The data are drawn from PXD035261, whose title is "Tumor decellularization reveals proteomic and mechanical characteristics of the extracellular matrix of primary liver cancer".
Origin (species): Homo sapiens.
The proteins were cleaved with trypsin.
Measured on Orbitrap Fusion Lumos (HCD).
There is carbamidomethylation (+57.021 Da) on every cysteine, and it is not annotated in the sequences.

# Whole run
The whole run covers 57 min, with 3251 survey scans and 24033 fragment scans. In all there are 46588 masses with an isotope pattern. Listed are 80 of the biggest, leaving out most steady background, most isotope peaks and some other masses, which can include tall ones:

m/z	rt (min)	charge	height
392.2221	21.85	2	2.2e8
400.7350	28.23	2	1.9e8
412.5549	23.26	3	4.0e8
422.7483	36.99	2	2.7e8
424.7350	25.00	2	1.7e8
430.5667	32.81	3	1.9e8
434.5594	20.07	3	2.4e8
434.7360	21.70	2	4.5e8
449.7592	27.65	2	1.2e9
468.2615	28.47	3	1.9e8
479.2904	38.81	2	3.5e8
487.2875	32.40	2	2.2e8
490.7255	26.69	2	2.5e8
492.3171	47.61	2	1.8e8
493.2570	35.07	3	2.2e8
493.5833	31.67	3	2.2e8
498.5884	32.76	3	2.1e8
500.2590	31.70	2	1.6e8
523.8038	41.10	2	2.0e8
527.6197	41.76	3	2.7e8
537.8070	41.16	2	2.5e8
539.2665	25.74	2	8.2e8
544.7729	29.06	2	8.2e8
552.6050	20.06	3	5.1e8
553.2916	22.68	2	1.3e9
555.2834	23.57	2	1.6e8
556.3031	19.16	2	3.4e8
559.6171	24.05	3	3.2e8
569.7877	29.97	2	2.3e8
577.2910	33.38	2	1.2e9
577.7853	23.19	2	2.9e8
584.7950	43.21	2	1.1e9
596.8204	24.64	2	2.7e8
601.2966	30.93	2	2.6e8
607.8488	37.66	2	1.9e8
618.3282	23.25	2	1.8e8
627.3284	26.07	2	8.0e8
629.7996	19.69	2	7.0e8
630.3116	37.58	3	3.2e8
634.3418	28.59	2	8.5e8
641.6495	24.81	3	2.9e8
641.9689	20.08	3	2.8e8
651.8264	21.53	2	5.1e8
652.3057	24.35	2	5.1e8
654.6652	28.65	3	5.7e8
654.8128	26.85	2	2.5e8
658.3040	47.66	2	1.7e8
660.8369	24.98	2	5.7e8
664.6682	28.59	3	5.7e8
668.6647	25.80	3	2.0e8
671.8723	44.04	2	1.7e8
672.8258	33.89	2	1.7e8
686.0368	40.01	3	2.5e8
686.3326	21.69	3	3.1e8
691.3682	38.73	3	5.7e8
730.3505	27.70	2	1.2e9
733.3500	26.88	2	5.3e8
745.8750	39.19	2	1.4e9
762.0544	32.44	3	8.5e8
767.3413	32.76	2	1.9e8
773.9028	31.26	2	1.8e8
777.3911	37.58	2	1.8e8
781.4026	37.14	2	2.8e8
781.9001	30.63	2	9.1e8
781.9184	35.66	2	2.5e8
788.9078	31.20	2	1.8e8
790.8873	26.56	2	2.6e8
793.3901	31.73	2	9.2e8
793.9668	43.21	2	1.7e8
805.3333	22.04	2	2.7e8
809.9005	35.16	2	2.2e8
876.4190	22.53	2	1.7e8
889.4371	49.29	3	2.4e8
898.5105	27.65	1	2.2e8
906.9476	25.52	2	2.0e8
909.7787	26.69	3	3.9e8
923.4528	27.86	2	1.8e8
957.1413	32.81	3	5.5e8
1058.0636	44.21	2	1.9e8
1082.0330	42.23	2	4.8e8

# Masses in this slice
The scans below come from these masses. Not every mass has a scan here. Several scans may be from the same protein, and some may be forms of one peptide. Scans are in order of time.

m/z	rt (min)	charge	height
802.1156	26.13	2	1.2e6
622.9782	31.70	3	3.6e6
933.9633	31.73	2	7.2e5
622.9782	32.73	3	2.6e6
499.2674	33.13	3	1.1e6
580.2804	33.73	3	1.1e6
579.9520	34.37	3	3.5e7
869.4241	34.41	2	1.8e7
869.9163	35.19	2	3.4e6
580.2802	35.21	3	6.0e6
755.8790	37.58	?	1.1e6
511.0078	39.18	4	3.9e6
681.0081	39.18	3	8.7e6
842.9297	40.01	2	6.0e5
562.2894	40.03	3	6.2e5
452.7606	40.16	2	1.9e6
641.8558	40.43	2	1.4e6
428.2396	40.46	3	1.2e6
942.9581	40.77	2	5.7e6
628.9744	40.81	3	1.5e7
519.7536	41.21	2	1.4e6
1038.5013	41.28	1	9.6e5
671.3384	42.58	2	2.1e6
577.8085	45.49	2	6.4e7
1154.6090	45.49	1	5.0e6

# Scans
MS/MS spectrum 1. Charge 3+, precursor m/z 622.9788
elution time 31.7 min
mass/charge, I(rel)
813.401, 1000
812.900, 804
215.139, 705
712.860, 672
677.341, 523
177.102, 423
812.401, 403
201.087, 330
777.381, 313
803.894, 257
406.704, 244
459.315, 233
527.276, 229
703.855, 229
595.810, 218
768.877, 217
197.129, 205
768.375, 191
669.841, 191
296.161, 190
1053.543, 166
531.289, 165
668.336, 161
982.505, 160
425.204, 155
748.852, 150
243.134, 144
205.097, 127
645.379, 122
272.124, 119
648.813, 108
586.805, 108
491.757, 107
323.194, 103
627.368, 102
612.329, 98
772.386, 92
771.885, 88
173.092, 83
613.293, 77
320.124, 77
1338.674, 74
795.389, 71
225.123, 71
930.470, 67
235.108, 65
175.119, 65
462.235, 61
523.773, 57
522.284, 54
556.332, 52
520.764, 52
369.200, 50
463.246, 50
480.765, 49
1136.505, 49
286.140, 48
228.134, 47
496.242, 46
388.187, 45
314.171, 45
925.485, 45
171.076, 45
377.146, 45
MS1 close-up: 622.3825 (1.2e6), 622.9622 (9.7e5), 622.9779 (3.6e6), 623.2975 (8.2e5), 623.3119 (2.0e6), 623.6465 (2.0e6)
Peak identities:
internal AE-CO	173.092
internal AE	201.087
a2+	215.139
b2-H2O+	225.123
internal AY	235.108
b2+	243.134
internal AEA	272.124
b3-H2O+	296.161
b3+	314.171
y5++	323.194
b4-H2O+	425.204
y3+	459.315
y8++	480.765
b5-H2O+	496.242
y9-H2O++	522.284
y9++	531.289
y4-H2O+	556.332
y10-H2O++	586.805
y10++	595.810
y5+	645.379
y11-H2O++	668.336
y11++	677.341
y12-H2O++	703.855
y12++	712.860
y13-H2O++	768.375
y13-H2O++ 13C	768.877
y13++	777.381
y14-H2O++	803.894
y14++	812.900
y14++ 13C	813.401
Peptide call: EIAEAYETLSDAN(deam)RRK (confident, 98%)
Protein: DnaJ homolog subfamily B member 9 (DNAJB9, Q9UBS3)

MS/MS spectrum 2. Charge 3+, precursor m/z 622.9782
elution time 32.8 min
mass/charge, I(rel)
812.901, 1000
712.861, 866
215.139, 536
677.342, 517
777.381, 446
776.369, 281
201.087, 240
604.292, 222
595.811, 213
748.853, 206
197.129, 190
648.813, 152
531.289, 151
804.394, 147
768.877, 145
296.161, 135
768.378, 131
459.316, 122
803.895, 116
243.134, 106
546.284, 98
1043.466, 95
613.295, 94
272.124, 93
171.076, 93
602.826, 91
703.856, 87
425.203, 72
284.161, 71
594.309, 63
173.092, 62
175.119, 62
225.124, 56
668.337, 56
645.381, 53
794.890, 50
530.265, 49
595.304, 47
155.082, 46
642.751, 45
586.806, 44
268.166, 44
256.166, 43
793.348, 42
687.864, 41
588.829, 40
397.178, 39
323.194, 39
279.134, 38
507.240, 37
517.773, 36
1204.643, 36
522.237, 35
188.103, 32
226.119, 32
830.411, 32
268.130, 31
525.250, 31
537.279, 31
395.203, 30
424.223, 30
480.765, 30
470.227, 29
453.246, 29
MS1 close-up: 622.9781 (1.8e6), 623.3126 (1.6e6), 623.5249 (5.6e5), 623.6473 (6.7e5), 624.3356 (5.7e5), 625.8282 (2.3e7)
The same precursor as scan 1. Shared peaks include scan 1's y5++, y8++, y9++, y10++, y11++, y12++, y13++ and y14++.
Peak identities:
internal AE-CO	173.092
internal AE	201.087
a2+	215.139
b2-H2O+	225.124
b2+	243.134
internal AEA	272.124
b3-H2O+	296.161
y5++	323.194
y7++	424.223
b4-H2O+	425.203
y3+	459.316
y8++	480.765
y9++	531.289
y10-H2O++	586.806
y10++	595.811
y5+	645.381
y11-H2O++	668.337
y11++	677.342
y12-H2O++	703.856
y12++	712.861
y13-H2O++	768.378
y13-H2O++ 13C	768.877
y13++	777.381
y14-H2O++	803.895
y14-NH3++	804.394
y14++	812.901
y7-NH3+	830.411
Peptide call: EIAEAYETLSDAN(deam)RRK (confident, 98%)
Protein: DnaJ homolog subfamily B member 9 (DNAJB9, Q9UBS3)

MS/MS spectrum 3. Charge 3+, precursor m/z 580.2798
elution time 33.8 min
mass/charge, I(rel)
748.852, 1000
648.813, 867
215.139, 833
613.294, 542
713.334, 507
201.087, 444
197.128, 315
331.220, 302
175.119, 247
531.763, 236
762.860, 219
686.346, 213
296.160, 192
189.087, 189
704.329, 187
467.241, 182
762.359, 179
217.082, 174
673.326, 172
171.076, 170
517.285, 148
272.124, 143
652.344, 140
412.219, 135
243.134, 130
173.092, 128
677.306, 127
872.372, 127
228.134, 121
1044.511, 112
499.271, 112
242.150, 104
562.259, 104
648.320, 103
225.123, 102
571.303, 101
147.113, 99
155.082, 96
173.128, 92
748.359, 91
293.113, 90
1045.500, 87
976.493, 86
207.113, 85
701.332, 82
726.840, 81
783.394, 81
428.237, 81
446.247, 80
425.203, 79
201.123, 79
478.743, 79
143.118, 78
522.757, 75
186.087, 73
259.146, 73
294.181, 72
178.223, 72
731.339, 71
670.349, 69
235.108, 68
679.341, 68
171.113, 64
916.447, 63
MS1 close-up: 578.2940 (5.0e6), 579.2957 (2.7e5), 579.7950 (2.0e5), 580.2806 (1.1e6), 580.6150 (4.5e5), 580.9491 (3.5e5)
Relative to scan 2, this peptide measures about 128.10 Da lighter. Shared peaks include scan 2's b2+. Shifted by that mass, divided by the ion's charge: that scan's y3+ to 331.220 (y2+ here), y5+ to 517.285 (y4+ here), y5++ to 259.146 (y4++ here), y9++ to 467.241 (y8++ here), y10++ to 531.763 (y9++ here).
Peak identities:
internal AE-CO	173.092
internal LS-CO	173.128
y1+	175.119
internal AE	201.087
internal LS	201.123
internal AY-CO	207.113
a2+	215.139
b2-H2O+	225.123
internal AY	235.108
b2+	243.134
y4++	259.146
internal AEA	272.124
internal YE	293.113
b3-H2O+	296.160
y2+	331.220
b4-H2O+	425.203
y3-H2O+	428.237
y3+	446.247
y8++	467.241
y4-H2O+	499.271
y4+	517.285
y9-H2O++	522.757
y9++	531.763
y10++	613.294
y11++	648.813
y6-H2O+	701.332
y12-H2O++	704.329
y12++	713.334
y13++	748.852
y8-NH3+	916.447
y9-H2O+	1044.511
y9-NH3+	1045.500
Peptide call: EIAEAYETLSDAN(deam)RR (confident, 98%)
Protein: DnaJ homolog subfamily B member 9 (DNAJB9, Q9UBS3)

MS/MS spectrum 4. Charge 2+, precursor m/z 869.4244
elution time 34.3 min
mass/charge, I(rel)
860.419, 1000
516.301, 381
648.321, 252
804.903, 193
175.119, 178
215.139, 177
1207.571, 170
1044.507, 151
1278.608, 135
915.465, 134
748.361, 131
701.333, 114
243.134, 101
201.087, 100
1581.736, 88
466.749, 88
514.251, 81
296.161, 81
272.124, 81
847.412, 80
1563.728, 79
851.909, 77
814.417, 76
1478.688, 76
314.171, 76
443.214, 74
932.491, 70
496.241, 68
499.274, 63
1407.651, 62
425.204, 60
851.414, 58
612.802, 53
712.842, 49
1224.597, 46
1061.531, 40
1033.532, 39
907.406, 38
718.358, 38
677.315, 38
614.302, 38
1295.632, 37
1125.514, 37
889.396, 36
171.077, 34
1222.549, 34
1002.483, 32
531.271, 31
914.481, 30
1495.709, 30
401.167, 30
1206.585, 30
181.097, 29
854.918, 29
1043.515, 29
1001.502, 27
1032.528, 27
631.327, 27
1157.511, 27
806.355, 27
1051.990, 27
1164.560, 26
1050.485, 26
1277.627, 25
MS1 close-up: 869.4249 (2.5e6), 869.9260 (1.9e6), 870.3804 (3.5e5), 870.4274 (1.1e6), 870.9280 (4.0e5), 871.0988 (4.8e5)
Relative to scan 3, this peptide measures about 0.98 Da lighter. Recurring here: scan 3's b2+ and y1+. Moved by the same mass, divided by the ion's charge: scan 3's y4+ to 516.301, y8++ to 466.749, y9++ to 531.271, y10++ to 612.802, y11++ to 648.321.
Peak identities:
y1+	175.119
internal AE	201.087
a2+	215.139
b2+	243.134
internal AEA	272.124
b3-H2O+	296.161
b3+	314.171
b4-H2O+	425.204
b4+	443.214
y8++	466.749
b5-H2O+	496.241
y4-NH3+	499.274
b5+	514.251
y4+	516.301
y9++	531.271
y10++	612.802
y5-NH3+	614.302
y5+	631.327
y11++	648.321
b6+	677.315
y6-NH3+	701.333
y12++	712.842
y6+	718.358
y13++	748.361
y14++	804.903
b7+	806.355
y7-NH3+	814.417
parent-H2O++	860.419
b8-H2O+	889.396
b8+	907.406
y8-H2O+	914.481
y8-NH3+	915.465
y8+	932.491
b9-H2O+	1002.483
y9-H2O+	1043.515
y9-NH3+	1044.507
y9+	1061.531
y10-H2O+	1206.585
y10-NH3+	1207.571
b11+	1222.549
y10+	1224.597
y11-H2O+	1277.627
y11-NH3+	1278.608
y11+	1295.632
y13-NH3+	1478.688
y13+	1495.709
b14+	1563.728
Peptide call: EIAEAYETLSDANRR (confident, 99%)
Protein: DnaJ homolog subfamily B member 9 (DNAJB9, Q9UBS3)

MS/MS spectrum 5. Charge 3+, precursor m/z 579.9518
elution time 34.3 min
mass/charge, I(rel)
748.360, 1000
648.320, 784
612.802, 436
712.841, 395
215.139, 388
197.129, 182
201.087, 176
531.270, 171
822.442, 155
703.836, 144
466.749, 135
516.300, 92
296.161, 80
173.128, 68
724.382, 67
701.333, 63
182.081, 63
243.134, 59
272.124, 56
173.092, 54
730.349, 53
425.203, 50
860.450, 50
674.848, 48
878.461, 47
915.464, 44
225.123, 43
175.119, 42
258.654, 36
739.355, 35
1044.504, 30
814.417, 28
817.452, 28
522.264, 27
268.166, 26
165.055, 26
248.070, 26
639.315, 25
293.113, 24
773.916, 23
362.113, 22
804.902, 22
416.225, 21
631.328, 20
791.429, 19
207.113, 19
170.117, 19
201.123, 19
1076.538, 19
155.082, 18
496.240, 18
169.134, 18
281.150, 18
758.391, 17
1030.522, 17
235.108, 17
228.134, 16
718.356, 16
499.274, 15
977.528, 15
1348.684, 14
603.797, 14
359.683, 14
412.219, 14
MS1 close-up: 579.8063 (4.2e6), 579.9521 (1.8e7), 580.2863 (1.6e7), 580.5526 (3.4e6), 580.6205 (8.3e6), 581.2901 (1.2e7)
Same neutral mass as scan 4, at another charge and at about the same time. The peaks in common include that scan's y6+, y8++, y9++, y10++, y11++, y12++, y13++ and y14++.
Peak identities:
internal AE-CO	173.092
internal LS-CO	173.128
y1+	175.119
internal AE	201.087
internal LS	201.123
internal AY-CO	207.113
a2+	215.139
b2-H2O+	225.123
internal AY	235.108
b2+	243.134
y4++	258.654
internal AEA	272.124
internal YE	293.113
b3-H2O+	296.161
y6++	359.683
y7++	416.225
b4-H2O+	425.203
y8++	466.749
b5-H2O+	496.240
y4-NH3+	499.274
y4+	516.300
y9-H2O++	522.264
y9++	531.270
y10-H2O++	603.797
y10++	612.802
y5+	631.328
y11-H2O++	639.315
y11++	648.320
y6-NH3+	701.333
y12-H2O++	703.836
y12++	712.841
y6+	718.356
y13-H2O++	739.355
y13++	748.360
y14++	804.902
y7-NH3+	814.417
y8-NH3+	915.464
y9-NH3+	1044.504
Peptide call: EIAEAYETLSDANRR (confident, 99%)
Protein: DnaJ homolog subfamily B member 9 (DNAJB9, Q9UBS3)

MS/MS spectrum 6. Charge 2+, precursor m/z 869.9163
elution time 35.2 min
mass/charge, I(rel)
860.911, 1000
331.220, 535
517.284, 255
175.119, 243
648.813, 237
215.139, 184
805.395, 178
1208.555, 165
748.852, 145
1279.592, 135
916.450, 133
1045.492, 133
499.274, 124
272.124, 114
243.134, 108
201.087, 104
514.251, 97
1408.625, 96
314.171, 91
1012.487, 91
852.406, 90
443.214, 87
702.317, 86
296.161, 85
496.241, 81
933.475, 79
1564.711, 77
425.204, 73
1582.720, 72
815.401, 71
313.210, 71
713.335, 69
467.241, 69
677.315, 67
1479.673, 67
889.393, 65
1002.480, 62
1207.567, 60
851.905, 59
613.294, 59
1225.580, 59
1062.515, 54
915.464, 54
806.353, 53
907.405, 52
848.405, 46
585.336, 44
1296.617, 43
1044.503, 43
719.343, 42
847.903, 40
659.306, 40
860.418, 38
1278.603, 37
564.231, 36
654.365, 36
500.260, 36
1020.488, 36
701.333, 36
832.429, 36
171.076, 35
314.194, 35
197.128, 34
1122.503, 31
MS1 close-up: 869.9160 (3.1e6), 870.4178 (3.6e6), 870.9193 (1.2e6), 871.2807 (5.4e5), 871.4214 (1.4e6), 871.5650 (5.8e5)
Same neutral mass as scan 3, in a different charge state. Recurring here: scan 3's y1+, y2+, y4+, y8++, y10++, y11++, y12++ and y13++.
Peak identities:
y1+	175.119
internal AE	201.087
a2+	215.139
b2+	243.134
internal AEA	272.124
b3-H2O+	296.161
y2-H2O+	313.210
b3+	314.171
y2-NH3+	314.194
y2+	331.220
b4-H2O+	425.204
b4+	443.214
y8++	467.241
b5-H2O+	496.241
y4-H2O+	499.274
y4-NH3+	500.260
b5+	514.251
y4+	517.284
y10++	613.294
y11++	648.813
b6-H2O+	659.306
b6+	677.315
y6-H2O+	701.333
y6-NH3+	702.317
y12++	713.335
y6+	719.343
y13++	748.852
y14++	805.395
b7+	806.353
y7-NH3+	815.401
y7+	832.429
parent-H2O++	860.911
b8-H2O+	889.393
b8+	907.405
y8-H2O+	915.464
y8-NH3+	916.450
y8+	933.475
b9-H2O+	1002.480
b9+	1020.488
y9-H2O+	1044.503
y9-NH3+	1045.492
y9+	1062.515
y10-H2O+	1207.567
y10-NH3+	1208.555
y10+	1225.580
y11-H2O+	1278.603
y11-NH3+	1279.592
y11+	1296.617
y13-NH3+	1479.673
b14+	1564.711
Peptide call: EIAEAYETLSDAN(deam)RR (confident, 99%)
Protein: DnaJ homolog subfamily B member 9 (DNAJB9, Q9UBS3)

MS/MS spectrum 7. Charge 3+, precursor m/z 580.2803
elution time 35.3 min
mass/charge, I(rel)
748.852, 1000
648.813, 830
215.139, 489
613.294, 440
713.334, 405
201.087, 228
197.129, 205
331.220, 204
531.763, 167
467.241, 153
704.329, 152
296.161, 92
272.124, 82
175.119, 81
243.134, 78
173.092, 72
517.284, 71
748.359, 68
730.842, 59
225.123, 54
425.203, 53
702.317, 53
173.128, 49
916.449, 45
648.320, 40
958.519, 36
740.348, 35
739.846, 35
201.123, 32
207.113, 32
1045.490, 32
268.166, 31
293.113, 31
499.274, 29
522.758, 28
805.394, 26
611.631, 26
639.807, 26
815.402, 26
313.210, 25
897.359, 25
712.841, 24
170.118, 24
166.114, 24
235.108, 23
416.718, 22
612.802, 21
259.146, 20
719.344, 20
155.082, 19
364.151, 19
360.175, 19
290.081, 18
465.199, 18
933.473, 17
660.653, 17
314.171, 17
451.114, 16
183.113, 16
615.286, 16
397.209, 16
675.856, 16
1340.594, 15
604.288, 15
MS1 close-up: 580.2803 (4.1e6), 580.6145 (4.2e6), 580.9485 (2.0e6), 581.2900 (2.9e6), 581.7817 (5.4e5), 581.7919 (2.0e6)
Same neutral mass as scan 6, at another charge and at about the same time. Shared peaks include scan 6's y6+, y8+, y8++, y10++, y11++, y12++, y13++ and y14++.
Peak identities:
y2++	166.114
internal AE-CO	173.092
internal LS-CO	173.128
y1+	175.119
internal LS-H2O	183.113
internal AE	201.087
internal LS	201.123
internal AY-CO	207.113
a2+	215.139
b2-H2O+	225.123
internal AY	235.108
b2+	243.134
y4++	259.146
internal AEA	272.124
internal YE	293.113
b3-H2O+	296.161
y2-H2O+	313.210
b3+	314.171
y2+	331.220
y6++	360.175
internal EAY	364.151
y7++	416.718
b4-H2O+	425.203
internal AYET	465.199
y8++	467.241
y4-H2O+	499.274
y4+	517.284
y9-H2O++	522.758
y9++	531.763
y10-H2O++	604.288
y10++	613.294
y5-NH3+	615.286
y11-H2O++	639.807
y11++	648.813
y6-NH3+	702.317
y12-H2O++	704.329
y12++	713.334
y6+	719.344
y13-H2O++	739.846
y13-H2O++ 13C	740.348
y13++	748.852
y14++	805.394
y7-NH3+	815.402
y8-NH3+	916.449
y8+	933.473
y9-NH3+	1045.490
Peptide call: EIAEAYETLSDAN(deam)RR (confident, 99%)
Protein: DnaJ homolog subfamily B member 9 (DNAJB9, Q9UBS3)

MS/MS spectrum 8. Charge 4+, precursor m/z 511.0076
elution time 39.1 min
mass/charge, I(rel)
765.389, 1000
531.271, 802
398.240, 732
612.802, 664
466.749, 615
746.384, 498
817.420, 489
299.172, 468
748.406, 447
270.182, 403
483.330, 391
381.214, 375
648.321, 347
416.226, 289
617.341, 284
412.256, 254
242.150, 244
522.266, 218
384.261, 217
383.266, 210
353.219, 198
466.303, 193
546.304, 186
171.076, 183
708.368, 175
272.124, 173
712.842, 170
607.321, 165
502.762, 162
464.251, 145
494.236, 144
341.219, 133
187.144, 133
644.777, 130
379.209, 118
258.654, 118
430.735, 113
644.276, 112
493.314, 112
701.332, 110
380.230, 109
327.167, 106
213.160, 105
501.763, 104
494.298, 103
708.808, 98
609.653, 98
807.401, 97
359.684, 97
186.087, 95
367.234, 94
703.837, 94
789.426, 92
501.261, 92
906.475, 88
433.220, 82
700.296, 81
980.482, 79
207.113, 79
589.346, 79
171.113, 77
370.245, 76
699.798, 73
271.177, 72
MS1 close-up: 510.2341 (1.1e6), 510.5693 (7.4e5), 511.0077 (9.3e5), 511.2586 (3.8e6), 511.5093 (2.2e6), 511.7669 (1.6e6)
Compared with scan 4, the neutral mass is about 303.17 Da heavier. Shared peaks include scan 4's y8++, y9++, y10++, y11++ and y12++. Moved by the same mass: scan 4's b2+ to 546.304 (b4+ here), b3+ to 617.341 (b5+ here), b4+ to 746.384 (b6+ here), b5+ to 817.420 (b7+ here), b6+ to 980.482 (b8+ here).
Peak identities:
y4++	258.654
internal AEA	272.124
y6++	359.684
y7++	416.226
b3+	433.220
y8++	466.749
y9-H2O++	522.266
y9++	531.271
b4+	546.304
a5+	589.346
y10++	612.802
b5+	617.341
y11++	648.321
y6-NH3+	701.332
y12-H2O++	703.837
y12++	712.842
b6+	746.384
a7+	789.426
b7+	817.420
b8+	980.482
Peptide call: FREIAEAYETLSDANRR (confident, 99%)
Protein: DnaJ homolog subfamily B member 9 (DNAJB9, Q9UBS3)

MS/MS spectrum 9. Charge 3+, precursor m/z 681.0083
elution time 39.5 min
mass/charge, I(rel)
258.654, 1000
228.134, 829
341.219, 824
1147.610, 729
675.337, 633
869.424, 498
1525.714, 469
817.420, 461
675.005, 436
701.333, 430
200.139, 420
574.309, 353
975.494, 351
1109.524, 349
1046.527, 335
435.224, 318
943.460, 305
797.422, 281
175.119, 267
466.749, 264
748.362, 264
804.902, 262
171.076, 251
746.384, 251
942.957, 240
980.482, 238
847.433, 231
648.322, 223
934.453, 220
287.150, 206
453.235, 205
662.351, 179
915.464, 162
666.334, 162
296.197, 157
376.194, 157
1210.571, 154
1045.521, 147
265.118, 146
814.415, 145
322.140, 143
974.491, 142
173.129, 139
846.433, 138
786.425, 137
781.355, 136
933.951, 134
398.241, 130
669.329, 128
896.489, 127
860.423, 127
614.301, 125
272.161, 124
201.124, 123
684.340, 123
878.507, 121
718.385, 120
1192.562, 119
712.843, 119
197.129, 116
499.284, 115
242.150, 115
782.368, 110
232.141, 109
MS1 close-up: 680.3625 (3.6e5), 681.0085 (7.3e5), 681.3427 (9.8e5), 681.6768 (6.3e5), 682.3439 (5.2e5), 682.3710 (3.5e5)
Same neutral mass as scan 8, at another charge and at about the same time. Recurring here: scan 8's b6+, b7+, b8+, y4++, y8++, y11++ and y12++.
Peak identities:
internal LS-CO	173.129
y1+	175.119
internal LS	201.124
y4++	258.654
b2-NH3+	287.150
y8++	466.749
y5-NH3+	614.301
y11++	648.322
parent-H2O+++	675.005
parent-NH3+++	675.337
y6-NH3+	701.333
y12++	712.843
a6+	718.385
b6+	746.384
y13++	748.362
y14++	804.902
y7-NH3+	814.415
b7+	817.420
y15-H2O++	860.423
y15++	869.424
y8-NH3+	915.464
b16++	933.951
b16++ 13C	934.453
b8+	980.482
b9+	1109.524
b10-H2O+	1192.562
b10+	1210.571
b13+	1525.714
Peptide call: FREIAEAYETLSDANRR (confident, 99%)
Protein: DnaJ homolog subfamily B member 9 (DNAJB9, Q9UBS3)

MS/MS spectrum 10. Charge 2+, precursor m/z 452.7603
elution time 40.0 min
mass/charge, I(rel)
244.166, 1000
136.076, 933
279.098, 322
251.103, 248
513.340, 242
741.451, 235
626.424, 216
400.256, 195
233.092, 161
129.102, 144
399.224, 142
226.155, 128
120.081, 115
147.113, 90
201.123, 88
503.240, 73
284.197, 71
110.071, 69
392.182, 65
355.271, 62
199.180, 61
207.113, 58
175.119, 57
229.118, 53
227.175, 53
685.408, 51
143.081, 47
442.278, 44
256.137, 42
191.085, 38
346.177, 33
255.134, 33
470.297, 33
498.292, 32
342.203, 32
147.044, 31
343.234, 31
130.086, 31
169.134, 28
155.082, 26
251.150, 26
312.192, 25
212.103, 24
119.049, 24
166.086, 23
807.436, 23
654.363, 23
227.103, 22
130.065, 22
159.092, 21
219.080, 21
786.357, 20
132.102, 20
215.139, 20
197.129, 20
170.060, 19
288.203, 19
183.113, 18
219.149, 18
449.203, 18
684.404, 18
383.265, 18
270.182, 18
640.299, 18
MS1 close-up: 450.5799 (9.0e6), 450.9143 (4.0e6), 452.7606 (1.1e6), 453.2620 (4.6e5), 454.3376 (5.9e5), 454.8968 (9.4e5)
Peak identities:
y1-H2O+	129.102
y1-NH3+	130.086
immonium Y	136.076
y1+	147.113
internal VP-CO	169.134
internal VP	197.129
internal IL-CO	199.180
internal DI-CO	201.123
y2-H2O+	226.155
internal IL	227.175
internal DI	229.118
y2+	244.166
a2+	251.103
internal LGV	270.182
b2+	279.098
internal ILG	284.197
internal DIL	342.203
y3+	343.234
internal ILGV	383.265
b3+	392.182
internal DILG	399.224
y4+	400.256
y5+	513.340
y6+	626.424
y7+	741.451
Peptide call: YDILGVPK (confident, 99%)
Protein: DnaJ homolog subfamily B member 9 (DNAJB9, Q9UBS3)

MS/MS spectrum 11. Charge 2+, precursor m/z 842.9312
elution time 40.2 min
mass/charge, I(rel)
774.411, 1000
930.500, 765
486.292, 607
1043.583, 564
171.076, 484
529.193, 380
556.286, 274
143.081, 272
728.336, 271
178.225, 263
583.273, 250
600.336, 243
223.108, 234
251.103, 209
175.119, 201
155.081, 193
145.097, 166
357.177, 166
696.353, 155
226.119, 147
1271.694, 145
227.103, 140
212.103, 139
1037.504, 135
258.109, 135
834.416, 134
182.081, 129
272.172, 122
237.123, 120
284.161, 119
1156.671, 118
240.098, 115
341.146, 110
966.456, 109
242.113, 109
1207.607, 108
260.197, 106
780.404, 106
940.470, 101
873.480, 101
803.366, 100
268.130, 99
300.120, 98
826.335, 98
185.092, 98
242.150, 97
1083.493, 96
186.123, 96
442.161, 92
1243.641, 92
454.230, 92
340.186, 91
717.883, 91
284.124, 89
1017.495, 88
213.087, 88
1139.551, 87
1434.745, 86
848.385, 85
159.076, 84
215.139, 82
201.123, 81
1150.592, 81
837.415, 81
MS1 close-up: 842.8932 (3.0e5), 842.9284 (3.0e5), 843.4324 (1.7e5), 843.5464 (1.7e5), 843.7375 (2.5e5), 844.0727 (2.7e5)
Peak identities:
y1+	175.119
a2+	223.108
b2+	251.103
internal YYD	442.161
b4+	529.193
y13++	717.883
y7+	774.411
parent-NH3++	834.416
y8+	873.480
y9+	930.500
y10+	1043.583
y11+	1156.671
y12+	1271.694
Peptide call: SYYDILGVPKSASER (confident, 99%)
Protein: DnaJ homolog subfamily B member 9 (DNAJB9, Q9UBS3)

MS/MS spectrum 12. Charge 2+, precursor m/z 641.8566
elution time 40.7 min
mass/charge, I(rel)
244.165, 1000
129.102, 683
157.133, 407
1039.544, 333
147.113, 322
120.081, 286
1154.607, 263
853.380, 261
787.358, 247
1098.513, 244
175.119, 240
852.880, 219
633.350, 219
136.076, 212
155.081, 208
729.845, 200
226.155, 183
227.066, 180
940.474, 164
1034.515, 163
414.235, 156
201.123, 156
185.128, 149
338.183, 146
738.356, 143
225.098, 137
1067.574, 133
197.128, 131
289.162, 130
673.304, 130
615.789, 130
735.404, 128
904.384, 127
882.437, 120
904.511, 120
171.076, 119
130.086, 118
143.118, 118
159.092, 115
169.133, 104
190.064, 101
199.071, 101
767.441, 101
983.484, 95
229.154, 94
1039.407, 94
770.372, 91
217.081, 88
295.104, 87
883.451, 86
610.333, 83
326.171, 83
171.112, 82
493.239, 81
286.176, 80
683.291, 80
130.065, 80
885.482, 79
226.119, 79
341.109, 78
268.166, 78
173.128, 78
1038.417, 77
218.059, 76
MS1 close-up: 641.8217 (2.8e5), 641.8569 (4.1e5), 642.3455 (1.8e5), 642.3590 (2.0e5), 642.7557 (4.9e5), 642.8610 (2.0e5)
Compared with scan 10, the neutral mass is about 378.19 Da heavier. Shared peaks include scan 10's y1+ and y2+. Moved by the same mass: that scan's b3+ to 770.372 (b6+ here).
Peak identities:
y1-H2O+	129.102
y1-NH3+	130.086
immonium Y	136.076
y1+	147.113
y2-H2O+	226.155
y2+	244.165
b6+	770.372
b7+	883.451
y8+	904.511
b8+	940.474
b9+	1039.544
y9+	1067.574
y10+	1154.607
Peptide call: KSYYDILGVPK (confident, 99%)
Protein: DnaJ homolog subfamily B member 9 (DNAJB9, Q9UBS3)

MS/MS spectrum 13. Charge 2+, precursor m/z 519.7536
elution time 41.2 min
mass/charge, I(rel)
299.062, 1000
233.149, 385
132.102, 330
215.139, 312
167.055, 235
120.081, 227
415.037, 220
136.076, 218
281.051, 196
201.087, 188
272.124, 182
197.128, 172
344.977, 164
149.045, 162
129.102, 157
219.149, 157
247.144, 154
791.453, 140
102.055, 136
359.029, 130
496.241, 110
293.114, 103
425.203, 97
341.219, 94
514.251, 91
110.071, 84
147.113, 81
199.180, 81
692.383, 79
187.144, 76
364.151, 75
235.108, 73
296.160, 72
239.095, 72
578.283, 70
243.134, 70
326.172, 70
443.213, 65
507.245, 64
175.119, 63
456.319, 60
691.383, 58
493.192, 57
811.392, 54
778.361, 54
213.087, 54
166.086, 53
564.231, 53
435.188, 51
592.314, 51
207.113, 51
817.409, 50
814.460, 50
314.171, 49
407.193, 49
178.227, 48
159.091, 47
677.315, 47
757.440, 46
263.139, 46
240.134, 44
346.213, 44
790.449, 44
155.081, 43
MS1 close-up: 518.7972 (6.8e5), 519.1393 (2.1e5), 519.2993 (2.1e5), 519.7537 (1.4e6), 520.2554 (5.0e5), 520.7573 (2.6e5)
Compared with scan 4, this peptide measures about 699.34 Da lighter. The peaks in common include that scan's b2+, b3+, b4+, b5+ and b6+. Moved by the same mass: that scan's y8+ to 233.149 (y2+ here).
Peak identities:
a1+	102.055
y1+	132.102
immonium Y	136.076
a2+	215.139
y2+	233.149
b2+	243.134
internal AEA	272.124
b3-H2O+	296.160
b3+	314.171
internal EAY	364.151
b4-H2O+	425.203
internal AEAY	435.188
b4+	443.213
internal EAYE	493.192
b5-H2O+	496.241
y4-H2O+	507.245
b5+	514.251
y5-H2O+	578.283
b6+	677.315
y7-H2O+	778.361
Peptide call: EIAEAYETL (confident, 99%)
Protein: DnaJ homolog subfamily B member 9 (DNAJB9, Q9UBS3)

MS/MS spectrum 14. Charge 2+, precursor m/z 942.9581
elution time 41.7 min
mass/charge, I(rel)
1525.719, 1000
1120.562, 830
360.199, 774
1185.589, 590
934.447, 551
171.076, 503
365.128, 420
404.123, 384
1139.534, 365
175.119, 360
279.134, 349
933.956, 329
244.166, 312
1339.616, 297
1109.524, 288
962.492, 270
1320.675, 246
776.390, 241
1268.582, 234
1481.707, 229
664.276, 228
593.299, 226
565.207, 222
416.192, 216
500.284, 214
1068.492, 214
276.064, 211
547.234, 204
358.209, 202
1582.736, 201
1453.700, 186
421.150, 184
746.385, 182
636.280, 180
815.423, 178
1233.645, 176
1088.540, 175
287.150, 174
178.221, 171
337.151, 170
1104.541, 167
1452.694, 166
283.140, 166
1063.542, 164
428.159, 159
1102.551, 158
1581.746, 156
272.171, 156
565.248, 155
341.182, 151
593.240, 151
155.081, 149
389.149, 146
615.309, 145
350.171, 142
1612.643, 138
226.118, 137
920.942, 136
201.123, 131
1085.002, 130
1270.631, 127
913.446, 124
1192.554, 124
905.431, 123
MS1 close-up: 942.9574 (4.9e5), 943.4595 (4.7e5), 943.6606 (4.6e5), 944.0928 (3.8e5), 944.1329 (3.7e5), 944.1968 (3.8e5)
Against scan 9, the neutral mass is about 156.10 Da lighter. Recurring here: scan 9's b6+, b9+, b13+ and y1+.
Peak identities:
y1+	175.119
b2-NH3+	287.150
y3+	360.199
b3-NH3+	416.192
b6+	746.385
y7+	776.390
y8+	905.431
parent-H2O++	933.956
parent-NH3++	934.447
y9+	1068.492
b9+	1109.524
y10+	1139.534
b10-H2O+	1192.554
y11+	1268.582
y12+	1339.616
y13+	1452.694
y13+ 13C	1453.700
b13+	1525.719
y14+	1581.746
y14+ 13C	1582.736
Peptide call: FREIAEAYETLSDANR (confident, 99%)
Protein: DnaJ homolog subfamily B member 9 (DNAJB9, Q9UBS3)

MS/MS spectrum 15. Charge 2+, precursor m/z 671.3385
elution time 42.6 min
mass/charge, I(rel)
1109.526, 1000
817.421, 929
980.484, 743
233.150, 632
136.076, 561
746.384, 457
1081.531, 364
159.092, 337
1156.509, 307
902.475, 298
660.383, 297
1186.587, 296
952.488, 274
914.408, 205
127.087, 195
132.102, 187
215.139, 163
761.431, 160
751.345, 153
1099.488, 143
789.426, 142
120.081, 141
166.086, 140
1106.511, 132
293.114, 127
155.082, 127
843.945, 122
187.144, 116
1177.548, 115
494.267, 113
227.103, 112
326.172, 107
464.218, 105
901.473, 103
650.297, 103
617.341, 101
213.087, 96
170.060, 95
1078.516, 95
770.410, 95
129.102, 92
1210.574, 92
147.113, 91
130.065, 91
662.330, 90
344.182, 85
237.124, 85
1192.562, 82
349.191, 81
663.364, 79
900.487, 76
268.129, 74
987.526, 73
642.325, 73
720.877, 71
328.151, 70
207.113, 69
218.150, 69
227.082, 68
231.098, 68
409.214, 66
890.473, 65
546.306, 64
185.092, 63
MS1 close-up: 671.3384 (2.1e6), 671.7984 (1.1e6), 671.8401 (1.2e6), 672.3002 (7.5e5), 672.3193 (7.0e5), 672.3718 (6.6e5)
Relative to scan 13, this peptide measures about 303.17 Da heavier. Shared peaks include that scan's y1+ and y2+. Shifted by that mass: scan 13's b2+ to 546.306 (b4+ here), b3+ to 617.341 (b5+ here), b4+ to 746.384 (b6+ here), b5+ to 817.421 (b7+ here), b6+ to 980.484 (b8+ here).
Peak identities:
immonium F	120.081
y1+	132.102
immonium Y	136.076
internal ET-H2O	213.087
y2-H2O+	215.139
internal ET	231.098
y2+	233.150
internal YE	293.114
y3-H2O+	344.182
b7++	409.214
b4+	546.306
b5+	617.341
parent-H2O++	662.330
b6+	746.384
a7+	789.426
b7+	817.421
a8+	952.488
b8+	980.484
a9+	1081.531
b9+	1109.526
b10-H2O+	1192.562
b10+	1210.574
Peptide call: FREIAEAYETL (confident, 99%)
Protein: DnaJ homolog subfamily B member 9 (DNAJB9, Q9UBS3)

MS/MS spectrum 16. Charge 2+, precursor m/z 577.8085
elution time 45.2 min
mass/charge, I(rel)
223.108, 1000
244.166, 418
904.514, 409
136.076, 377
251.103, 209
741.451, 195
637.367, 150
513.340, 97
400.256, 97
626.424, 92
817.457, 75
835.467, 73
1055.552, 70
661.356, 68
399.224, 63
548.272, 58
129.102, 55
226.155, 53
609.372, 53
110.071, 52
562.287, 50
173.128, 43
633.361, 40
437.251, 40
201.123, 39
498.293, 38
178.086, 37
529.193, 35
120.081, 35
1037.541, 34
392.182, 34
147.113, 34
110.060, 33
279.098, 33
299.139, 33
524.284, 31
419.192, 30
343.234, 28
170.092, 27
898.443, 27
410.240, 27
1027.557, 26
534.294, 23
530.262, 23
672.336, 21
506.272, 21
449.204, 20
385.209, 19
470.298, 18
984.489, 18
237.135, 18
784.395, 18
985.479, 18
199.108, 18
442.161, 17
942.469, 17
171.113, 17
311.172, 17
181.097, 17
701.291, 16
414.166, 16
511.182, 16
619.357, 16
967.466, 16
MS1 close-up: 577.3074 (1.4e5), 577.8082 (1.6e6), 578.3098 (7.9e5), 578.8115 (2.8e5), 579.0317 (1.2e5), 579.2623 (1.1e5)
Compared with scan 12, the neutral mass is about 128.10 Da lighter. Shared peaks include that scan's y1+, y2+ and y8+.
Peak identities:
y1-H2O+	129.102
immonium Y	136.076
y1+	147.113
internal LG	171.113
a2+	223.108
y2-H2O+	226.155
y2+	244.166
b2+	251.103
internal YD	279.098
y3+	343.234
internal YDI	392.182
internal DILG	399.224
y4+	400.256
b3+	414.166
internal YYD	442.161
b4-H2O+	511.182
y5+	513.340
b4+	529.193
y9++	534.294
y6+	626.424
y7+	741.451
y8+	904.514
Peptide call: SYYDILGVPK (confident, 99%)
Protein: DnaJ homolog subfamily B member 9 (DNAJB9, Q9UBS3)

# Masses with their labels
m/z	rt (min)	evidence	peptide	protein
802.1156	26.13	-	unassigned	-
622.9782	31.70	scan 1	EIAEAYETLSDAN(deam)RRK	DNAJB9
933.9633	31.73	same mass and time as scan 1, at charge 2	EIAEAYETLSDAN(deam)RRK	DNAJB9
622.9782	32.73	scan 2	EIAEAYETLSDAN(deam)RRK	DNAJB9
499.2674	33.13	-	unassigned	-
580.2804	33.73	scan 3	EIAEAYETLSDAN(deam)RR	DNAJB9
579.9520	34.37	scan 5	EIAEAYETLSDANRR	DNAJB9
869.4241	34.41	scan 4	EIAEAYETLSDANRR	DNAJB9
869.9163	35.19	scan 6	EIAEAYETLSDAN(deam)RR	DNAJB9
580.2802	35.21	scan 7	EIAEAYETLSDAN(deam)RR	DNAJB9
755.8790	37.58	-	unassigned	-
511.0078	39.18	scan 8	FREIAEAYETLSDANRR	DNAJB9
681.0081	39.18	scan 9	FREIAEAYETLSDANRR	DNAJB9
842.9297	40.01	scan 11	SYYDILGVPKSASER	DNAJB9
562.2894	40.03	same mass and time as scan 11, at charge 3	SYYDILGVPKSASER	DNAJB9
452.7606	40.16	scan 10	YDILGVPK	DNAJB9
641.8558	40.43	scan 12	KSYYDILGVPK	DNAJB9
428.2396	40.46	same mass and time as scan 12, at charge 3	KSYYDILGVPK	DNAJB9
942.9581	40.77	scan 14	FREIAEAYETLSDANR	DNAJB9
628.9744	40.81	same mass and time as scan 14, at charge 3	FREIAEAYETLSDANR	DNAJB9
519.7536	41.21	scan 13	EIAEAYETL	DNAJB9
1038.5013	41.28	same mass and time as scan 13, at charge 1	EIAEAYETL	DNAJB9
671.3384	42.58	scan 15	FREIAEAYETL	DNAJB9
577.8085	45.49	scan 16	SYYDILGVPK	DNAJB9
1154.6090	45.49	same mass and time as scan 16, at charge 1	SYYDILGVPK	DNAJB9

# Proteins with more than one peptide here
- Scans 1, 2, 3, 4, 5, 6, 7, 8, 9, 10, 11, 12, 13, 14, 15 and 16: 10 peptides of DnaJ homolog subfamily B member 9 (DNAJB9, Q9UBS3). These scans cover residues 25-40 and 67-84 of its 223 residues.